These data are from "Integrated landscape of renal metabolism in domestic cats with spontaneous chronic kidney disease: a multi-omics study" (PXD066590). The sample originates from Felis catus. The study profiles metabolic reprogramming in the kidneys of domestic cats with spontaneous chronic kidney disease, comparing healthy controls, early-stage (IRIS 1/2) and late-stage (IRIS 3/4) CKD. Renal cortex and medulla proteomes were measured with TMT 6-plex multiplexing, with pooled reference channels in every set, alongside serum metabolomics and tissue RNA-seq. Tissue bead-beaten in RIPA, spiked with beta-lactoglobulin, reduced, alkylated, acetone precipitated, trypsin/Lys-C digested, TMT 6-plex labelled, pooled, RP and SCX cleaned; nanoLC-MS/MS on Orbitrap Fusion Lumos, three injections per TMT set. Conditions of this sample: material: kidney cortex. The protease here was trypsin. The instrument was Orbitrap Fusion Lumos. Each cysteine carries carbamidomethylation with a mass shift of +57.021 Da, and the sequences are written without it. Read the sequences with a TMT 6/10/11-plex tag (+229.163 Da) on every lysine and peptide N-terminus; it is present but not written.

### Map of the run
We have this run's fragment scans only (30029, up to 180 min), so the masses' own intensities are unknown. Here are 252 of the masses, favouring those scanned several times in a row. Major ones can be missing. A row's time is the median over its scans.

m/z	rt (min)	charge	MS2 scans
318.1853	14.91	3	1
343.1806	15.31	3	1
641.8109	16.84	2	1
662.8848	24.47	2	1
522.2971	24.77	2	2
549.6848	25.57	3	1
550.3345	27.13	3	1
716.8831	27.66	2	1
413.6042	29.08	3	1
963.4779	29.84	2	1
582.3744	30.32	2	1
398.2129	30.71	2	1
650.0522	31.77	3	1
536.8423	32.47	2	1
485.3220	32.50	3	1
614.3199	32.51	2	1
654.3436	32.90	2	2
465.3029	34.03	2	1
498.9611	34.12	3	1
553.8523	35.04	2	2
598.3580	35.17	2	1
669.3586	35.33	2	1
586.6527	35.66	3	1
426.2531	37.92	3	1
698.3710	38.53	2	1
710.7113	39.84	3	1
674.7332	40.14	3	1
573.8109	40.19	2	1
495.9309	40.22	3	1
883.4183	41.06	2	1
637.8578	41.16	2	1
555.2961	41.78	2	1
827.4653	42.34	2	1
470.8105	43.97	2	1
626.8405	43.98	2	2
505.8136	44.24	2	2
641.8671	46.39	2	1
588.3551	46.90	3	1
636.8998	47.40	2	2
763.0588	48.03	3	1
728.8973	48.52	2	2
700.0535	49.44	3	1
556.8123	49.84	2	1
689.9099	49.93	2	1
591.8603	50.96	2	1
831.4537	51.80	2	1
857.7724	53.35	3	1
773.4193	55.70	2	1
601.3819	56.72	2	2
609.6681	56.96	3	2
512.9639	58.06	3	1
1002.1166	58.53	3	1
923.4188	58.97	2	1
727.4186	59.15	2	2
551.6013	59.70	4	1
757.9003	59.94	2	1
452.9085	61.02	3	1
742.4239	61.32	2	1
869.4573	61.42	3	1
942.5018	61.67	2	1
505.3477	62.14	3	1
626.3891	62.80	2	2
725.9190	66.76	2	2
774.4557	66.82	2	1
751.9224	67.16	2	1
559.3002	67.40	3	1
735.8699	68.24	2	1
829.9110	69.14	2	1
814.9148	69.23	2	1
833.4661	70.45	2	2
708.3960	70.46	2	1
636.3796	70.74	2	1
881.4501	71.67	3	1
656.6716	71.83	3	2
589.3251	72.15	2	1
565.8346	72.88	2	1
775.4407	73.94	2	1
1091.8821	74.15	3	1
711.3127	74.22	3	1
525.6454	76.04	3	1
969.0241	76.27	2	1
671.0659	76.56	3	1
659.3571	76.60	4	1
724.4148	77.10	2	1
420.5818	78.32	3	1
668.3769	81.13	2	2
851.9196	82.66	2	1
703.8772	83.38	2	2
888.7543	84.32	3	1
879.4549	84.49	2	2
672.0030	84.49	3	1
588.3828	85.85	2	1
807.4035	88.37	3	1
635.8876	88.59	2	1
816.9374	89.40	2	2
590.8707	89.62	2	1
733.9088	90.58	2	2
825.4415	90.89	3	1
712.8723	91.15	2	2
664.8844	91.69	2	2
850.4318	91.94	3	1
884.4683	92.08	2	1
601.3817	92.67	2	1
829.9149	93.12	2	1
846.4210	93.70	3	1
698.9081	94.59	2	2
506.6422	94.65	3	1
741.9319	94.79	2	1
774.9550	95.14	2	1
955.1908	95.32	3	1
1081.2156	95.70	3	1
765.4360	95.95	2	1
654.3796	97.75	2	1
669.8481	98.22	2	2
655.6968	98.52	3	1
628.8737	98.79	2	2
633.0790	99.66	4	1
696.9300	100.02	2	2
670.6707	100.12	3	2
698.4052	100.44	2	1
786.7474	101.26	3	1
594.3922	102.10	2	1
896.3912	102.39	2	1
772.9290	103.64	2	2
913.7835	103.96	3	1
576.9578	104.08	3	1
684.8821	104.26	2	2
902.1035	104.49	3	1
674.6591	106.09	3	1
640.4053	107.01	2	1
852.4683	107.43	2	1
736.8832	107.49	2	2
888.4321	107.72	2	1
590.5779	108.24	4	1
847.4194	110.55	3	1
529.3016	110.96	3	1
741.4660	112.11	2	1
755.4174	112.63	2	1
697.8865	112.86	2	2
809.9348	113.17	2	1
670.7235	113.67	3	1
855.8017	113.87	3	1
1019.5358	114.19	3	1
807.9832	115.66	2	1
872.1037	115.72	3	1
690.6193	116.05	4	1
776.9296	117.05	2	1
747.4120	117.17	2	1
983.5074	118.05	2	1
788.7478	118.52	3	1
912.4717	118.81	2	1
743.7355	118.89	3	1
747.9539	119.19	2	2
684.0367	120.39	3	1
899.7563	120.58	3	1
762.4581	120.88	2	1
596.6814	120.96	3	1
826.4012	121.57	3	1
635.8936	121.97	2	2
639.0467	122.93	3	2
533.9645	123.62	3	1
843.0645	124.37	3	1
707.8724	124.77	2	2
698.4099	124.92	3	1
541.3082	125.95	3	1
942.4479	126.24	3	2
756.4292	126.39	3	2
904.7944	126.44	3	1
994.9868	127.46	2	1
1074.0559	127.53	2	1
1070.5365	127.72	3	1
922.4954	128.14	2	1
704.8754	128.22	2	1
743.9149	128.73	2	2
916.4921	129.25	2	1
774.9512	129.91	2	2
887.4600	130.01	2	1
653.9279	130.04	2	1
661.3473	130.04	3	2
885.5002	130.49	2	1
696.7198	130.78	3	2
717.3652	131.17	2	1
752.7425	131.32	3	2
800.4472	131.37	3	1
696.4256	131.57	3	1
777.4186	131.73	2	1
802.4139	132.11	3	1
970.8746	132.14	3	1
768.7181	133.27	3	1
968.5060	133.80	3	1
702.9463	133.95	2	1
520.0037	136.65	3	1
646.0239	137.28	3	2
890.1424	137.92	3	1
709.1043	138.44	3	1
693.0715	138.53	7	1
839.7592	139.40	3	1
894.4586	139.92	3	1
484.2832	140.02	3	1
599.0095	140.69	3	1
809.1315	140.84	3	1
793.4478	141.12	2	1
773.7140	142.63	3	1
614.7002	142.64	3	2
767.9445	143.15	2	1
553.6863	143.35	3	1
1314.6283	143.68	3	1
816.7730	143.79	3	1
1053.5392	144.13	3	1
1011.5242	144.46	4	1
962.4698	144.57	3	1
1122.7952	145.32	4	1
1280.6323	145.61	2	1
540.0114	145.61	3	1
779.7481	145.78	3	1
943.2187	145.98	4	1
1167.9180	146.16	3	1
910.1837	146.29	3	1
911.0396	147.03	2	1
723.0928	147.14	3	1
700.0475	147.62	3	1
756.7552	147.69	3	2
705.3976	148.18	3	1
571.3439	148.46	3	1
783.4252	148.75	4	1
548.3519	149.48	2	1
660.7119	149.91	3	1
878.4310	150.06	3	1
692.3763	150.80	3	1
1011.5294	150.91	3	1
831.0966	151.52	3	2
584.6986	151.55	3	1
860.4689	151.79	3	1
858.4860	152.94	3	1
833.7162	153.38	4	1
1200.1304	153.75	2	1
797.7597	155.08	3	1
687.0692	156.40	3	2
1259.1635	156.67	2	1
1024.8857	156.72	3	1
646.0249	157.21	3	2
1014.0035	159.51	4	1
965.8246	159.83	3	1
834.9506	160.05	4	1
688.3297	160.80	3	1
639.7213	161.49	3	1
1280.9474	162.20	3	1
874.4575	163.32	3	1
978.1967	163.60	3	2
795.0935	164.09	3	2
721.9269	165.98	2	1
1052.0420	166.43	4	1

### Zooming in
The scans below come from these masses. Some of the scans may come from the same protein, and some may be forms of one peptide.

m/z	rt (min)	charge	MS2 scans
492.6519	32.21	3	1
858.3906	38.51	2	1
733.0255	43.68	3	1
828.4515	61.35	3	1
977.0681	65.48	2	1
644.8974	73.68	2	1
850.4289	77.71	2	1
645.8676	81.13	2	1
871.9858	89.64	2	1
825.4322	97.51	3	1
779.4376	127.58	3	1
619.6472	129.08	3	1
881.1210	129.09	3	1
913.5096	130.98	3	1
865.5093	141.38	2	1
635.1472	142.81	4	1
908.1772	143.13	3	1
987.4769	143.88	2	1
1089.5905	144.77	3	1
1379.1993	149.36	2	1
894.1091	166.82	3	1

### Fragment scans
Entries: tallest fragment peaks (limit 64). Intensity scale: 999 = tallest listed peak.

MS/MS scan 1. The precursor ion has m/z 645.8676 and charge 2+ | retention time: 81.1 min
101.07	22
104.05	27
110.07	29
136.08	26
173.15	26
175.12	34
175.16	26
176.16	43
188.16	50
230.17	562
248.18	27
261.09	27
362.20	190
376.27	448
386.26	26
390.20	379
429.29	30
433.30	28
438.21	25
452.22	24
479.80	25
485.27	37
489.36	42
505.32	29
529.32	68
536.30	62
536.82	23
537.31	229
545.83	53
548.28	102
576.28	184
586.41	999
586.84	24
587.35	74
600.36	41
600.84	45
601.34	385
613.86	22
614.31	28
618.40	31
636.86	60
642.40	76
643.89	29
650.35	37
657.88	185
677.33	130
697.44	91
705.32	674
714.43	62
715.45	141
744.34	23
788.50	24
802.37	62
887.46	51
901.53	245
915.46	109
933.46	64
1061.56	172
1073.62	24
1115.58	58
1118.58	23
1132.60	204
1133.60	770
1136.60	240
Peptide matches: unknown

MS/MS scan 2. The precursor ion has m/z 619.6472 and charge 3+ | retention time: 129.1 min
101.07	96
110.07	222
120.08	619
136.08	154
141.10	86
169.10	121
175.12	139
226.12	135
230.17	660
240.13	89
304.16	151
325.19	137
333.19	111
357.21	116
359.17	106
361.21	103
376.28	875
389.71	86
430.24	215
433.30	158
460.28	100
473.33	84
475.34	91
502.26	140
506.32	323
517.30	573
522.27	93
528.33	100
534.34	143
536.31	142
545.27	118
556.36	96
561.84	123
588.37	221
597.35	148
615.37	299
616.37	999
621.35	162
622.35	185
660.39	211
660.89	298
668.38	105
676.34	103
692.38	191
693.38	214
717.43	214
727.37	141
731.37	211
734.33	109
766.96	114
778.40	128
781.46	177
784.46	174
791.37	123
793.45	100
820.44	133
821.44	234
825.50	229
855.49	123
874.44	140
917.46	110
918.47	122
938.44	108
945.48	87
Peptide matches: {"MVGVPAAFDM(ox)M(ox)LTGR": 0.99}
From: enoyl-CoA hydratase (HADHA, A0ABI7XMS2)
Ions assigned:
- 175.12: y1
- 333.19: y3
- 361.21: b1
- 460.28: b2
- 517.30: b3
- 616.37: b4
- 784.46: b6
- 855.49: b7
- 676.34: y6-CH4SO
- 791.37: y7-CH4SO
- 938.44: y8-CH4SO
- 588.37: a4
- 240.13: internal PAA
- 325.19: internal GVPA
- 120.08: Imm-F
- 230.17: whole tag

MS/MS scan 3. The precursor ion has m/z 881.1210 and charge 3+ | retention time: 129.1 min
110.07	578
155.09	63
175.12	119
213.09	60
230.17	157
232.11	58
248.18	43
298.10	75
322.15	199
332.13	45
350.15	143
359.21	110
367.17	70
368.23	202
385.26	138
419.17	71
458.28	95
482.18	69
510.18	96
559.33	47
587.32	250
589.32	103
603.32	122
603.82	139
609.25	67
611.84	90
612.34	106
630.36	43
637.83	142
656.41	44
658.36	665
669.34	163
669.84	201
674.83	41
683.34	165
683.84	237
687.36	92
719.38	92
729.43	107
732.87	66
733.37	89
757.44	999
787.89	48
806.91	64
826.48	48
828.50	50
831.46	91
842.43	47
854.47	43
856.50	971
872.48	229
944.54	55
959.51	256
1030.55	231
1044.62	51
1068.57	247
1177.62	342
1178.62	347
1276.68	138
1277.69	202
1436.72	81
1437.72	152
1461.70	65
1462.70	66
Peptide matches: {"EVEAVVPDHCVFASN(deam)TSALPIR": 0.95}
From: enoyl-CoA hydratase (HADHA, A0ABI7XMS2)
Ions assigned:
- 175.12: y1
- 385.26: y3
- 656.41: y6
- 872.48: y8
- 959.51: y9
- 1030.55: y10
- 1177.62: y11
- 1276.68: y12
- 1436.72: y13
- 359.21: b1
- 458.28: b2
- 587.32: b3
- 658.36: b4
- 856.50: b6
- 1068.57: b8
- 603.32: b9(2+)
- 683.34: b10(2+)
- 732.87: b11(2+)
- 368.23: y3-NH3
- 854.47: y8-H2O
- 559.33: a3
- 630.36: a4
- 828.50: a6
- 213.09: internal PD
- 298.10: internal HC
- 350.15: internal PDH
- 510.18: internal PDHC
- 609.25: internal PDHCV
- 110.07: Imm-H
- 230.17: whole tag
- 603.82: b9(2+) iso1
- 683.84: b10(2+) iso1
- 733.37: b11(2+) iso1
- 1178.62: y11 iso1
- 1277.69: y12 iso1

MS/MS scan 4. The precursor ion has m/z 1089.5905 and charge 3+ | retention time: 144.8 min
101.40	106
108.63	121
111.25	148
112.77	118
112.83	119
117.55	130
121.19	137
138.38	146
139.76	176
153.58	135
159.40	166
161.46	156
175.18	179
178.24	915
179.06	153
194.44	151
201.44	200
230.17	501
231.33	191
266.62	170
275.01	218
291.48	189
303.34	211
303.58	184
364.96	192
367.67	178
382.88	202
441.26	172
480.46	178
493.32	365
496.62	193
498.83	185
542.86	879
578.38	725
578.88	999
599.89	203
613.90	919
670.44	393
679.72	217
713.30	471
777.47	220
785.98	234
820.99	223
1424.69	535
Peptide matches: {"STKPIVAAISGSCLGGGLELAISCQYR": 0.90}
From: enoyl-CoA hydratase (HADHA, A0ABI7XMS2)
Ions assigned:
- 713.30: y5
- 493.32: b5(2+)
- 542.86: b6(2+)
- 578.38: b7(2+)
- 613.90: b8(2+)
- 670.44: b9(2+)
- 785.98: b12(2+)
- 777.47: b12-NH3(2+)
- 230.17: whole tag
- 578.88: b7(2+) iso1

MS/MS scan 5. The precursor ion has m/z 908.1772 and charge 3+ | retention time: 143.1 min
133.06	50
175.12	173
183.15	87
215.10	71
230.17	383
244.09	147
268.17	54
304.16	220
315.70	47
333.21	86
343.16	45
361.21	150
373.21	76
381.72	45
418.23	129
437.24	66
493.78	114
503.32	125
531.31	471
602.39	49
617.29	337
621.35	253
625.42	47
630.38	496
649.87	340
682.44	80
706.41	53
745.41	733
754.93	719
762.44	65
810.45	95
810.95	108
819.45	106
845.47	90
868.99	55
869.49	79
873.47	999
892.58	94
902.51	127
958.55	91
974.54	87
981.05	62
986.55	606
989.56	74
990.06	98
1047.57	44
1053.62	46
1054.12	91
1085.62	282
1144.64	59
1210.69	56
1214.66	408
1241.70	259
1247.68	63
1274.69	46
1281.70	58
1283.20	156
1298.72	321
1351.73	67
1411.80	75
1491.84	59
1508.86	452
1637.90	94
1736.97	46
Peptide matches: {"MGLVDQLVEPLGPGLKPSEER": 0.99}
From: enoyl-CoA hydratase (HADHA, A0ABI7XMS2)
Ions assigned:
- 175.12: y1
- 304.16: y2
- 617.29: y5
- 974.54: y6
- 1144.64: y8
- 1241.70: y9
- 621.35: y9(2+)
- 1298.72: y10
- 649.87: y10(2+)
- 1411.80: y11
- 706.41: y11(2+)
- 1508.86: y12
- 754.93: y12(2+)
- 1637.90: y13
- 819.45: y13(2+)
- 1736.97: y14
- 868.99: y14(2+)
- 989.56: y16(2+)
- 361.21: b1
- 418.23: b2
- 531.31: b3
- 630.38: b4
- 745.41: b5
- 873.47: b6
- 986.55: b7
- 1085.62: b8
- 1214.66: b9
- 1053.62: b16(2+)
- 1281.70: y10-NH3
- 1491.84: y12-NH3
- 810.45: y13-H2O(2+)
- 981.05: y16-NH3(2+)
- 333.21: a1
- 503.32: a3
- 602.39: a4
- 845.47: a6
- 958.55: a7
- 902.51: p-NH3(3+)
- 215.10: internal VD
- 244.09: internal DQ
- 268.17: internal PLG
- 343.16: internal VDQ
- 625.42: internal PGLK
- 230.17: whole tag
- 810.95: y13-H2O(2+) iso1
- 869.49: y14(2+) iso1
- 990.06: y16(2+) iso1
- 1054.12: b16(2+) iso1

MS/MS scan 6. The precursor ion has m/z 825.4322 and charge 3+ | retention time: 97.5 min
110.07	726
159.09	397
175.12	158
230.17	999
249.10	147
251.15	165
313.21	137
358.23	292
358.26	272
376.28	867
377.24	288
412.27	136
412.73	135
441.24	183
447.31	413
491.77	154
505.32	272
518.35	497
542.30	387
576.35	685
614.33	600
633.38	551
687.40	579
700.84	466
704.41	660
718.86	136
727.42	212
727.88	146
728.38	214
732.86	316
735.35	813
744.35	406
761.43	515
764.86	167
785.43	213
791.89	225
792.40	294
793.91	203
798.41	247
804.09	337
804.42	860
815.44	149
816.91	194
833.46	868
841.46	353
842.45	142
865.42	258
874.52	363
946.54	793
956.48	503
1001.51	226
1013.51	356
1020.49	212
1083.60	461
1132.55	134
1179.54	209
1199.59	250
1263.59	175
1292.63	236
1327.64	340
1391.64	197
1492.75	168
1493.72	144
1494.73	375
Peptide matches: {"FPVNHGTSSEDSLLQDAAK": 0.99}
From: Ubiquitin carboxyl-terminal hydrolase (UCHL1, A0ABI7ZPN9)
Ions assigned:
- 376.28: y1
- 447.31: y2
- 518.35: y3
- 633.38: y4
- 761.43: y5
- 874.52: y6
- 377.24: b1
- 687.40: b4
- 412.73: b5(2+)
- 441.24: b6(2+)
- 491.77: b7(2+)
- 700.84: b11(2+)
- 744.35: b12(2+)
- 358.26: y1-H2O
- 735.35: b12-H2O(2+)
- 791.89: b13-H2O(2+)
- 110.07: Imm-H
- 230.17: whole tag

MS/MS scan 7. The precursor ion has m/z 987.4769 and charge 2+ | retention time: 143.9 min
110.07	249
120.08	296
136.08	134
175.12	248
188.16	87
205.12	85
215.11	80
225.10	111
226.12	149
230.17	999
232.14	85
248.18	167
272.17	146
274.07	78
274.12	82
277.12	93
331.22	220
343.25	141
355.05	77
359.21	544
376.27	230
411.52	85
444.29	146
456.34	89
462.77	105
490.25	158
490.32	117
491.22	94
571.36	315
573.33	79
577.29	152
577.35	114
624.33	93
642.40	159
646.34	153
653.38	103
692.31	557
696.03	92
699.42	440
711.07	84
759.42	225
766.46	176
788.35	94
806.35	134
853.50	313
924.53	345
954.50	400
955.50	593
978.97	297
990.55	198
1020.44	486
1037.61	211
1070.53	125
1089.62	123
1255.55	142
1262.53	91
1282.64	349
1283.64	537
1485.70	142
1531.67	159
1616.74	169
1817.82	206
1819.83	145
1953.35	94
Peptide matches: {"EMSDGGVDFSFEVIGR": 0.99}
From: alcohol dehydrogenase (ADH1C, A0ABI7ZWV5)
Ions assigned:
- 175.12: y1
- 232.14: y2
- 444.29: y4
- 573.33: y5
- 954.50: y8
- 1282.64: y12
- 359.21: b1
- 490.25: b2
- 577.29: b3
- 692.31: b4
- 806.35: b6
- 1020.44: b8
- 215.11: y2-NH3
- 788.35: b6-H2O
- 331.22: a1
- 120.08: Imm-F
- 230.17: whole tag
- 1283.64: y12 iso1

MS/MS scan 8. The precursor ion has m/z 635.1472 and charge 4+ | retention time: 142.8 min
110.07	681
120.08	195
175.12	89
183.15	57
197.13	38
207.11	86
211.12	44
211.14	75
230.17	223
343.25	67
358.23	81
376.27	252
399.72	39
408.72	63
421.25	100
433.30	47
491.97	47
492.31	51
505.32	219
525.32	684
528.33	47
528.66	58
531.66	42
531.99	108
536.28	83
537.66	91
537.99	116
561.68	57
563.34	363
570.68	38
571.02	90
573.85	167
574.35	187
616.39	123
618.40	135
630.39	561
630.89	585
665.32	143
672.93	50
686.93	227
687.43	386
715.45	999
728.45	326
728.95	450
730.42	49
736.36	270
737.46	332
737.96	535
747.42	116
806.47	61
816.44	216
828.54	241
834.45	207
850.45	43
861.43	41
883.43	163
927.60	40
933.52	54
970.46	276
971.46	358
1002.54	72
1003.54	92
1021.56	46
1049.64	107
Peptide matches: {"KFSLDPLITHVLPLEK": 0.99}
From: alcohol dehydrogenase (ADH1C, A0ABI7ZWV5)
Ions assigned:
- 376.27: y1
- 505.32: y2
- 618.40: y3
- 715.45: y4
- 358.23: y4(2+)
- 828.54: y5
- 927.60: y6
- 1049.64: b5
- 525.32: b5(2+)
- 573.85: b6(2+)
- 630.39: b7(2+)
- 686.93: b8(2+)
- 737.46: b9(2+)
- 537.66: b10(3+)
- 570.68: b11(3+)
- 574.35: y8-H2O(2+)
- 687.43: y10-H2O(2+)
- 728.45: b9-H2O(2+)
- 630.89: p-NH3(4+)
- 183.15: internal PL-CO
- 211.14: internal PL
- 110.07: Imm-H
- 120.08: Imm-F
- 230.17: whole tag
- 537.99: b10(3+) iso1
- 728.95: b9-H2O(2+) iso1
- 737.96: b9(2+) iso1
Looks chimeric with: LYGPSSVSFAEDFVR (3+), giving y1 175.12, y3 421.25, y4 536.28, b3 563.34, y5 665.32, y6 736.36, b5 747.42, b6 834.45, y7 883.43, b7 933.52, y8 970.46

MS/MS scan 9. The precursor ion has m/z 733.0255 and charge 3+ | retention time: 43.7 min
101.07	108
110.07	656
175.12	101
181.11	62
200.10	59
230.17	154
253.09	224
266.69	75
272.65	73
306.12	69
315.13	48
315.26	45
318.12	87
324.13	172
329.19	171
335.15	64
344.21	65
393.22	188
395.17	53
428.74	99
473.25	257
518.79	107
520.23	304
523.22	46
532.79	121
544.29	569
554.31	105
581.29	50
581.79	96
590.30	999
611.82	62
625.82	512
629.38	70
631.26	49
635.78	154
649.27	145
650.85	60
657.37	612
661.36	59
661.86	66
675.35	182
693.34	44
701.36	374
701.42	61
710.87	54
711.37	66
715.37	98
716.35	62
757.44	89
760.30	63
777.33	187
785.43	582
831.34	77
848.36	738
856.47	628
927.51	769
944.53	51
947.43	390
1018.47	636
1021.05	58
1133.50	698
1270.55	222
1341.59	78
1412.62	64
Peptide matches: {"NEAIQAAHDAVAQEGQCR": 0.99}
From: Ubiquitin carboxyl-terminal hydrolase (UCHL1, A0ABI7ZPN9)
Ions assigned:
- 175.12: y1
- 335.15: y2
- 520.23: y4
- 649.27: y5
- 777.33: y6
- 848.36: y7
- 947.43: y8
- 1018.47: y9
- 1133.50: y10
- 1270.55: y11
- 635.78: y11(2+)
- 1341.59: y12
- 1412.62: y13
- 344.21: b1
- 473.25: b2
- 544.29: b3
- 657.37: b4
- 785.43: b5
- 856.47: b6
- 927.51: b7
- 532.79: b8(2+)
- 590.30: b9(2+)
- 625.82: b10(2+)
- 675.35: b11(2+)
- 710.87: b12(2+)
- 318.12: y2-NH3
- 631.26: y5-H2O
- 760.30: y6-NH3
- 831.34: y7-NH3
- 581.29: b9-H2O(2+)
- 581.79: b9-NH3(2+)
- 629.38: a4
- 757.44: a5
- 200.10: internal QA
- 253.09: internal HD
- 315.13: internal QEG
- 324.13: internal AHD
- 395.17: internal AAHD
- 101.07: Imm-Q
- 110.07: Imm-H
- 230.17: whole tag
- 711.37: b12(2+) iso1

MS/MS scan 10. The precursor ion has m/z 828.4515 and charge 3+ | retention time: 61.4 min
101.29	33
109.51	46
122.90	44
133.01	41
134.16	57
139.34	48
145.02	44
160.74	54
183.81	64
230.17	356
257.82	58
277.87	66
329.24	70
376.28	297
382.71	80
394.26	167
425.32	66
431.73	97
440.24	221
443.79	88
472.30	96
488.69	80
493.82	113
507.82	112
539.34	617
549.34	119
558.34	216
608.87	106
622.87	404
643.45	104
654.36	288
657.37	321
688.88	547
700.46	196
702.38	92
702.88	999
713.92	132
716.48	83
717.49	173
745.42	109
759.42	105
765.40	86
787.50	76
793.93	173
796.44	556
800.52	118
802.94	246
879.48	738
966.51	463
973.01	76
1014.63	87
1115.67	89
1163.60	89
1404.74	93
Peptide matches: {"AKEVGATECISPQDYK": 0.99}
From: alcohol dehydrogenase (ADH1C, A0ABI7ZWV5)
Ions assigned:
- 376.28: y1
- 539.34: y2
- 654.36: y3
- 879.48: y5
- 440.24: y5(2+)
- 966.51: y6
- 787.50: b3
- 394.26: b3(2+)
- 443.79: b4(2+)
- 472.30: b5(2+)
- 1014.63: b6
- 507.82: b6(2+)
- 558.34: b7(2+)
- 622.87: b8(2+)
- 1404.74: b9
- 702.88: b9(2+)
- 759.42: b10(2+)
- 802.94: b11(2+)
- 973.01: b14(2+)
- 765.40: y4-NH3
- 382.71: y4-H2O(2+)
- 431.73: y5-NH3(2+)
- 549.34: b7-H2O(2+)
- 793.93: b11-H2O(2+)
- 230.17: whole tag

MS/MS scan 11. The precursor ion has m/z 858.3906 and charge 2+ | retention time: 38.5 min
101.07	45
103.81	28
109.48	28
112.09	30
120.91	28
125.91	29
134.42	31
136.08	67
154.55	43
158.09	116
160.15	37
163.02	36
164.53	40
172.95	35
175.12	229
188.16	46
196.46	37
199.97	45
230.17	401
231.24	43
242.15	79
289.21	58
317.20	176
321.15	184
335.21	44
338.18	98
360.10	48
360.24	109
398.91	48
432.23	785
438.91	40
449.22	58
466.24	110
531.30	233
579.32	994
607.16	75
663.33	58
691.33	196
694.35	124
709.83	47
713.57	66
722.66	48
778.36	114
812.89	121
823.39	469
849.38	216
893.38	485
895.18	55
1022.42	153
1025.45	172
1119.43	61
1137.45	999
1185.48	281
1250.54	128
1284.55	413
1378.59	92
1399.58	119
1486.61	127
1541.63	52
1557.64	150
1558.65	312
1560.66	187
Peptide matches: {"SDVCSDEDLQYR": 0.99}
From: enoyl-CoA hydratase (HADHA, A0ABI7XMS2)
Ions assigned:
- 175.12: y1
- 338.18: y2
- 466.24: y3
- 579.32: y4
- 694.35: y5
- 823.39: y6
- 1025.45: y8
- 1185.48: y9
- 1284.55: y10
- 1399.58: y11
- 317.20: b1
- 432.23: b2
- 531.30: b3
- 691.33: b4
- 778.36: b5
- 893.38: b6
- 1022.42: b7
- 1137.45: b8
- 1250.54: b9
- 1378.59: b10
- 158.09: y1-NH3
- 321.15: y2-NH3
- 449.22: y3-NH3
- 289.21: a1
- 663.33: a4
- 849.38: p-H2O(2+)
- 242.15: internal LQ
- 360.10: internal DED
- 101.07: Imm-Q
- 112.09: Imm-R-NH3
- 136.08: Imm-Y
- 230.17: whole tag

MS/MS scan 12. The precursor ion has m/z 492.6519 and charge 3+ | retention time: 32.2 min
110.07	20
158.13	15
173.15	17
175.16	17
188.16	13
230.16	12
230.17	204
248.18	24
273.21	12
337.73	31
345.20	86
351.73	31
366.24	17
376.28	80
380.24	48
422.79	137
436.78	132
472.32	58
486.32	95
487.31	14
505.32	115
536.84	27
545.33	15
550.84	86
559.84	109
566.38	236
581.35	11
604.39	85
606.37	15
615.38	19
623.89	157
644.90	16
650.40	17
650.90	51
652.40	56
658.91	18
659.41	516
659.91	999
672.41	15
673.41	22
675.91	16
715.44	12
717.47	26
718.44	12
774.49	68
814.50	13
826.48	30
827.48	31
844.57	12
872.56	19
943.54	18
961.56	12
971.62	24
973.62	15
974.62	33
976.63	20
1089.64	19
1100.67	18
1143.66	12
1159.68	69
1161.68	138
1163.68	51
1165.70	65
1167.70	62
Peptide matches: {"DKGLVEK": 0.99}
From: enoyl-CoA hydratase (HADHA, A0ABI7XMS2)
Ions assigned:
- 376.28: y1
- 505.32: y2
- 604.39: y3
- 717.47: y4
- 774.49: y5
- 566.38: y6(2+)
- 345.20: b1
- 351.73: b2(2+)
- 380.24: b3(2+)
- 872.56: b4
- 436.78: b4(2+)
- 971.62: b5
- 486.32: b5(2+)
- 1100.67: b6
- 550.84: b6(2+)
- 487.31: y2-H2O
- 844.57: a4
- 230.17: whole tag

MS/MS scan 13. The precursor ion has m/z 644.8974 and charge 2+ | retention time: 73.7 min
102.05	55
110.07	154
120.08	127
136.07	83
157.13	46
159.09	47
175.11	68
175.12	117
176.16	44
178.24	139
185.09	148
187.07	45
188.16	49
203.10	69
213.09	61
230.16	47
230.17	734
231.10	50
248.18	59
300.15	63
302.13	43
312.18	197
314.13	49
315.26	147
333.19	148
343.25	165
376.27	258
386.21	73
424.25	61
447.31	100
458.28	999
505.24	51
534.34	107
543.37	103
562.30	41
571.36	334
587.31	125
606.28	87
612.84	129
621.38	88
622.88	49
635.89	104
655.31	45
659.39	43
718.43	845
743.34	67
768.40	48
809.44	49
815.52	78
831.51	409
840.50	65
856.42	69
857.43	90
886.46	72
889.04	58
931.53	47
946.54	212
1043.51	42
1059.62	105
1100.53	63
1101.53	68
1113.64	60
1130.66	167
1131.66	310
Peptide matches: {"LDLPSGTK": 0.99}
From: Thioredoxin domain-containing protein (NHLRC2, A0ABI7W2P1)
Ions assigned:
- 376.27: y1
- 534.34: y3
- 621.38: y4
- 718.43: y5
- 831.51: y6
- 946.54: y7
- 343.25: b1
- 458.28: b2
- 571.36: b3
- 315.26: a1
- 543.37: a3
- 635.89: p-H2O(2+)
- 185.09: internal PS
- 230.17: whole tag

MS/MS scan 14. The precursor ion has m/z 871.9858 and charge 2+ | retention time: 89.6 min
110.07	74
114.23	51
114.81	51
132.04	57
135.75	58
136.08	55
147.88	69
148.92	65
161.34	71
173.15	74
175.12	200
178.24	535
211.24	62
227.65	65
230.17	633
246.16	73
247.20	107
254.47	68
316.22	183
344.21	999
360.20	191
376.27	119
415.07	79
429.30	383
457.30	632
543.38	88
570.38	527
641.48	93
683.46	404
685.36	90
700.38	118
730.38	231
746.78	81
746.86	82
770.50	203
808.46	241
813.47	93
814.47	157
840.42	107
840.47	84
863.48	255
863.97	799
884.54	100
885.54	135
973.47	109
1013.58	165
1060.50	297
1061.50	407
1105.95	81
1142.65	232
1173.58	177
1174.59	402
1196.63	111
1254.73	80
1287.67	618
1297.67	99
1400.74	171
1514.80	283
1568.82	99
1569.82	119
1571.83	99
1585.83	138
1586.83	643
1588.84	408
Peptide matches: {"NILLSNEQLENAR": 0.99}
From: Sidoreflexin (SFXN1, A0ABI7ZQY0)
Ions assigned:
- 175.12: y1
- 246.16: y2
- 360.20: y3
- 730.38: y6
- 973.47: y8
- 1060.50: y9
- 1173.58: y10
- 700.38: y12(2+)
- 344.21: b1
- 457.30: b2
- 570.38: b3
- 683.46: b4
- 770.50: b5
- 884.54: b6
- 1013.58: b7
- 1254.73: b9
- 316.22: a1
- 429.30: a2
- 863.48: p-NH3(2+)
- 230.17: whole tag

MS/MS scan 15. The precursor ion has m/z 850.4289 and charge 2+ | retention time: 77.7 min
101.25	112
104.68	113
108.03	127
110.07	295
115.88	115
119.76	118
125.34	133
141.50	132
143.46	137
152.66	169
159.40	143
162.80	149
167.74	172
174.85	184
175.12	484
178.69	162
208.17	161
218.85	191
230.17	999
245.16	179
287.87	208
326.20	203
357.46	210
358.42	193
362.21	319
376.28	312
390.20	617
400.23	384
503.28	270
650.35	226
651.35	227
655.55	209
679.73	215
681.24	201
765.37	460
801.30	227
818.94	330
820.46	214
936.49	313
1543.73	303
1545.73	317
Peptide matches: {"CLFVADSESSTVR": 0.99}
From: Thioredoxin domain-containing protein (NHLRC2, A0ABI7W2P1)
Ions assigned:
- 175.12: y1
- 765.37: y7
- 390.20: b1
- 503.28: b2
- 650.35: b3
- 820.46: b5
- 362.21: a1
- 230.17: whole tag

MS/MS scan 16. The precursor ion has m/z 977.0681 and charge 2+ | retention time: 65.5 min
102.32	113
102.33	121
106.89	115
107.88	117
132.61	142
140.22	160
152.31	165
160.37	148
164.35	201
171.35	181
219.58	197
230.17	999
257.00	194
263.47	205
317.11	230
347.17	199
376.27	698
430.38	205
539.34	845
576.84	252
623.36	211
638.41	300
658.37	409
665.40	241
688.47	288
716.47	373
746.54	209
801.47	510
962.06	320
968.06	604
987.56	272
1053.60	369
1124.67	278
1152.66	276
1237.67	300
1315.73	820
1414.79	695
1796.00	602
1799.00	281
Peptide matches: {"KESYSVYVYK": 0.99}
From: a variant or close relative of Histone H2B (H2BC4, A0ABI7Y7W4)
Ions assigned:
- 376.27: y1
- 539.34: y2
- 638.41: y3
- 801.47: y4
- 987.56: y6
- 1237.67: y8
- 716.47: b2
- 1053.60: b5
- 1152.66: b6
- 576.84: b6(2+)
- 1315.73: b7
- 658.37: b7(2+)
- 1414.79: b8
- 688.47: a2
- 1124.67: a6
- 968.06: p-H2O(2+)
- 230.17: whole tag

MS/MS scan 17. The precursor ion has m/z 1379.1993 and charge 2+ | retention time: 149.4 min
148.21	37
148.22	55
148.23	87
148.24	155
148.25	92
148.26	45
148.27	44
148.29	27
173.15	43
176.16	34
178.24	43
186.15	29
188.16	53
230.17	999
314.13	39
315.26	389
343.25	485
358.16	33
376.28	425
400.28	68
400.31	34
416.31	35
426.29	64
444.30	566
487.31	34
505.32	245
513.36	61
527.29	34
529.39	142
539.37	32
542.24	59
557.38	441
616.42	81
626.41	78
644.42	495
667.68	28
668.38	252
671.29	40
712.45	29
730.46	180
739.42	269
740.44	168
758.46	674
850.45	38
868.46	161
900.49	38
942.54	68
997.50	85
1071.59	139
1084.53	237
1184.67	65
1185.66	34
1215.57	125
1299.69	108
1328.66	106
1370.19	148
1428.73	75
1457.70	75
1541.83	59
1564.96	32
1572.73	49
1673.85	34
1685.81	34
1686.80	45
Peptide matches: {"ITLSNPSELDELMSEEAYEK with an M+1 precursor": 0.99}
From: Glycine cleavage system H protein (GCSH, A0ABI7WT39)
Ions assigned:
- 376.28: y1
- 505.32: y2
- 668.38: y3
- 739.42: y4
- 868.46: y5
- 997.50: y6
- 1084.53: y7
- 1215.57: y8
- 1328.66: y9
- 1457.70: y10
- 1572.73: y11
- 1685.81: y12
- 343.25: b1
- 444.30: b2
- 557.38: b3
- 644.42: b4
- 758.46: b5
- 942.54: b7
- 1071.59: b8
- 1184.67: b9
- 1299.69: b10
- 1428.73: b11
- 1541.83: b12
- 487.31: y2-H2O
- 850.45: y5-H2O
- 426.29: b2-H2O
- 539.37: b3-H2O
- 626.41: b4-H2O
- 740.44: b5-H2O
- 315.26: a1
- 416.31: a2
- 529.39: a3
- 616.42: a4
- 730.46: a5
- 1370.19: p-NH3(2+)
- 314.13: internal PSE
- 358.16: internal ELD
- 542.24: internal PSELD
- 671.29: internal PSELDE
- 230.17: whole tag
- 1686.80: y12 iso1

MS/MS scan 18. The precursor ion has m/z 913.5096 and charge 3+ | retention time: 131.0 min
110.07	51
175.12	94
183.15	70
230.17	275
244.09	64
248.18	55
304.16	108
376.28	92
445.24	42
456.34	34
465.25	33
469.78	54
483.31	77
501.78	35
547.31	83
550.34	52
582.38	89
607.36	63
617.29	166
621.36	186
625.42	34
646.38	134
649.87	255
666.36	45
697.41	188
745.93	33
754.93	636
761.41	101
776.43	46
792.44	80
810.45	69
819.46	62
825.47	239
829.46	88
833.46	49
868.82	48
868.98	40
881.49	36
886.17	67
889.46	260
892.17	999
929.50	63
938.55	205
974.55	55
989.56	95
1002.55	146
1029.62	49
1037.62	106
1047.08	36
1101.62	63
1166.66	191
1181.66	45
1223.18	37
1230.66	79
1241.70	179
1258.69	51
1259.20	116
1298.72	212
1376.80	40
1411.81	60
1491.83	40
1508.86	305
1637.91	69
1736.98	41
Against scan 5, this peptide measures about 16.00 Da heavier. Shared peaks include that scan's y11, y12, y12(2+), y13, y13(2+), y14, y14(2+) and y16(2+). Shifted by that mass: that scan's b3 to 547.31, b4 to 646.38, b5 to 761.41, b6 to 889.46, b7 to 1002.55.
Peptide matches: {"M(ox)GLVDQLVEPLGPGLKPSEER": 0.99}
From: enoyl-CoA hydratase (HADHA, A0ABI7XMS2)
Ions assigned:
- 175.12: y1
- 304.16: y2
- 617.29: y5
- 974.55: y6
- 1241.70: y9
- 621.36: y9(2+)
- 1298.72: y10
- 649.87: y10(2+)
- 1411.81: y11
- 1508.86: y12
- 754.93: y12(2+)
- 1637.91: y13
- 819.46: y13(2+)
- 1736.98: y14
- 868.98: y14(2+)
- 989.56: y16(2+)
- 1047.08: y17(2+)
- 1181.66: y20(2+)
- 547.31: b3
- 646.38: b4
- 761.41: b5
- 889.46: b6
- 1002.55: b7
- 1101.62: b8
- 1230.66: b9
- 697.41: y11-H2O(2+)
- 1491.83: y12-NH3
- 745.93: y12-H2O(2+)
- 810.45: y13-H2O(2+)
- 483.31: b3-CH4SO
- 582.38: b4-CH4SO
- 825.47: b6-CH4SO
- 938.55: b7-CH4SO
- 1037.62: b8-CH4SO
- 1166.66: b9-CH4SO
- 1376.80: b11-CH4SO
- 892.17: p-CH4SO(3+)
- 244.09: internal DQ
- 625.42: internal PGLK
- 230.17: whole tag

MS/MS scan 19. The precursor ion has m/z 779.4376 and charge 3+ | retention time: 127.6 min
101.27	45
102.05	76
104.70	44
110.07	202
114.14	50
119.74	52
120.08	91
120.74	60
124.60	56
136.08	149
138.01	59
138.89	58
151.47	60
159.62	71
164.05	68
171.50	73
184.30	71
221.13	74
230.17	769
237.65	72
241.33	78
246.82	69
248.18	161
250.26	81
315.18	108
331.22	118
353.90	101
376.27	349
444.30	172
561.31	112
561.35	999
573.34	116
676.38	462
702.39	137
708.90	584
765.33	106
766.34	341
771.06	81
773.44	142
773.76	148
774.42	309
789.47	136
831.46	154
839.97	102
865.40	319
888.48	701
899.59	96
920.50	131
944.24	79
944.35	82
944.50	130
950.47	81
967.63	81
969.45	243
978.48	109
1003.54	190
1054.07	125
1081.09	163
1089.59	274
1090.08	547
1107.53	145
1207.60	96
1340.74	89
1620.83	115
Peptide matches: {"TIEELEKDMLN(deam)GQK": 0.99}
From: Glycerol-3-phosphate dehydrogenase [NAD(+)] (GPD1L, A0ABI7WYZ4)
Ions assigned:
- 376.27: y1
- 561.35: y3
- 676.38: y4
- 789.47: y5
- 920.50: y6
- 1003.54: y13(2+)
- 331.22: b1
- 444.30: b2
- 573.34: b3
- 702.39: b4
- 944.50: b6
- 708.90: b8(2+)
- 774.42: b9(2+)
- 888.48: b11(2+)
- 773.44: p-H2O(3+)
- 773.76: p-NH3(3+)
- 102.05: Imm-E
- 230.17: whole tag

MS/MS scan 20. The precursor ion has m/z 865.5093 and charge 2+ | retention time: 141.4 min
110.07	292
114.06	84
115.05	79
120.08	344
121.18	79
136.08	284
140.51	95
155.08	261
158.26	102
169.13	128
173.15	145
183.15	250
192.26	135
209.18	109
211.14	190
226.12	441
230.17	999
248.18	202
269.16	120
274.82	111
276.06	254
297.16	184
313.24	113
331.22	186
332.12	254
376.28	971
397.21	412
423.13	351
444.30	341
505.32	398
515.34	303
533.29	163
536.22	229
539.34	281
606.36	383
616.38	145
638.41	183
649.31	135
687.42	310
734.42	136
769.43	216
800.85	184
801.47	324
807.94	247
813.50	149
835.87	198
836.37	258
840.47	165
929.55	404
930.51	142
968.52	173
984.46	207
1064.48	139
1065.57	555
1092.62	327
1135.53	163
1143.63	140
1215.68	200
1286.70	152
Peptide matches: {"TIATALEYVYK": 0.99}
From: Biogenesis of lysosome-related organelles complex 1 subunit 1 (A0ABI7ZDP3)
Ions assigned:
- 376.28: y1
- 539.34: y2
- 638.41: y3
- 801.47: y4
- 930.51: y5
- 1215.68: y8
- 331.22: b1
- 444.30: b2
- 515.34: b3
- 616.38: b4
- 687.42: b5
- 929.55: b7
- 1092.62: b8
- 136.08: Imm-Y
- 230.17: whole tag

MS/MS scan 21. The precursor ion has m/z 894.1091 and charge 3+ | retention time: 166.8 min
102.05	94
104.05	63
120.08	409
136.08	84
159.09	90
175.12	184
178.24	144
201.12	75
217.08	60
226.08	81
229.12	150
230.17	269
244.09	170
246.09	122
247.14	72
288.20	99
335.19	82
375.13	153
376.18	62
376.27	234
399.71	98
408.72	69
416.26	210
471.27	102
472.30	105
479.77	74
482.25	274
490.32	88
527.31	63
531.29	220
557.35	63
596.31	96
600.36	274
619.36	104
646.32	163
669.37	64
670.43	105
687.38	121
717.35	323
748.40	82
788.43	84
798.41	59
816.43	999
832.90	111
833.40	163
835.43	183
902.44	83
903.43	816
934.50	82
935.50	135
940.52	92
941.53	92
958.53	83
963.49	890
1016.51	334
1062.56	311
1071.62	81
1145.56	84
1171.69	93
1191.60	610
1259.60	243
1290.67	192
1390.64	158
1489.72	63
Peptide matches: {"ELQSEFVEVMNEIWAN(deam)DQIR": 0.99}
From: enoyl-CoA hydratase (HADHA, A0ABI7XMS2)
Ions assigned:
- 175.12: y1
- 288.20: y2
- 416.26: y3
- 531.29: y4
- 646.32: y5
- 717.35: y6
- 903.43: y7
- 1016.51: y8
- 1145.56: y9
- 1259.60: y10
- 1390.64: y11
- 472.30: b2
- 600.36: b3
- 687.38: b4
- 816.43: b5
- 963.49: b6
- 1062.56: b7
- 1191.60: b8
- 1290.67: b9
- 669.37: b4-H2O
- 798.41: b5-H2O
- 788.43: a5
- 935.50: a6
- 201.12: internal VE-CO
- 217.08: internal SE
- 226.08: internal NE-H2O
- 229.12: internal VE
- 244.09: internal NE
- 246.09: internal MN
- 247.14: internal FV
- 375.13: internal MNE
- 376.18: internal EFV
- 102.05: Imm-E
- 104.05: Imm-M
- 120.08: Imm-F
- 159.09: Imm-W
- 230.17: whole tag

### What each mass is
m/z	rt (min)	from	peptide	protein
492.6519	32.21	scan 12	DKGLVEK	HADHA
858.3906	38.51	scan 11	SDVCSDEDLQYR	HADHA
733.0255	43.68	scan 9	NEAIQAAHDAVAQEGQCR	UCHL1
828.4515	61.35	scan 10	AKEVGATECISPQDYK	ADH1C
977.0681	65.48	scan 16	KESYSVYVYK	a variant or close relative of H2BC4
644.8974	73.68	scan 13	LDLPSGTK	NHLRC2
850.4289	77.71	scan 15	CLFVADSESSTVR	NHLRC2
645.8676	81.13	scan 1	unlabelled	-
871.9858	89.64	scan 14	NILLSNEQLENAR	SFXN1
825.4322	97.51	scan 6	FPVNHGTSSEDSLLQDAAK	UCHL1
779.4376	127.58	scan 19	TIEELEKDMLN(deam)GQK	GPD1L
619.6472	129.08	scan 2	MVGVPAAFDM(ox)M(ox)LTGR	HADHA
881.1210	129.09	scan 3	EVEAVVPDHCVFASN(deam)TSALPIR	HADHA
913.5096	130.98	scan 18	M(ox)GLVDQLVEPLGPGLKPSEER	HADHA
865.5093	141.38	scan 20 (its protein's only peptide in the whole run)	TIATALEYVYK	Biogenesis of lysosome-related organelles complex 1 subunit 1 (A0ABI7ZDP3) (rests on one peptide)
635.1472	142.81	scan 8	KFSLDPLITHVLPLEK	ADH1C
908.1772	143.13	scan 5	MGLVDQLVEPLGPGLKPSEER	HADHA
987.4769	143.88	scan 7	EMSDGGVDFSFEVIGR	ADH1C
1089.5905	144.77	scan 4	STKPIVAAISGSCLGGGLELAISCQYR	HADHA
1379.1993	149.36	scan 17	ITLSNPSELDELMSEEAYEK with an M+1 precursor	GCSH
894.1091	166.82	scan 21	ELQSEFVEVMNEIWAN(deam)DQIR	HADHA

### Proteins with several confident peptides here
- Scans 2, 3, 4, 5, 11, 12, 18 and 21: 7 peptides of enoyl-CoA hydratase (HADHA, A0ABI7XMS2). These scans cover residues 67-86, 133-159, 191-205, 215-235, 261-267, 461-482 and 665-676 of its 791 residues.
- Scans 6 and 9: 2 peptides of Ubiquitin carboxyl-terminal hydrolase (UCHL1, A0ABI7ZPN9). These scans cover residues 260-277 and 305-323 of its 347 residues.
- Scans 7, 8 and 10: 3 peptides of alcohol dehydrogenase (ADH1C, A0ABI7ZWV5). These scans cover residues 233-248, 257-272 and 340-355 of its 375 residues.
- Scans 13 and 15: 2 peptides of Thioredoxin domain-containing protein (NHLRC2, A0ABI7W2P1). These scans cover residues 425-437 and 620-627 of its 792 residues.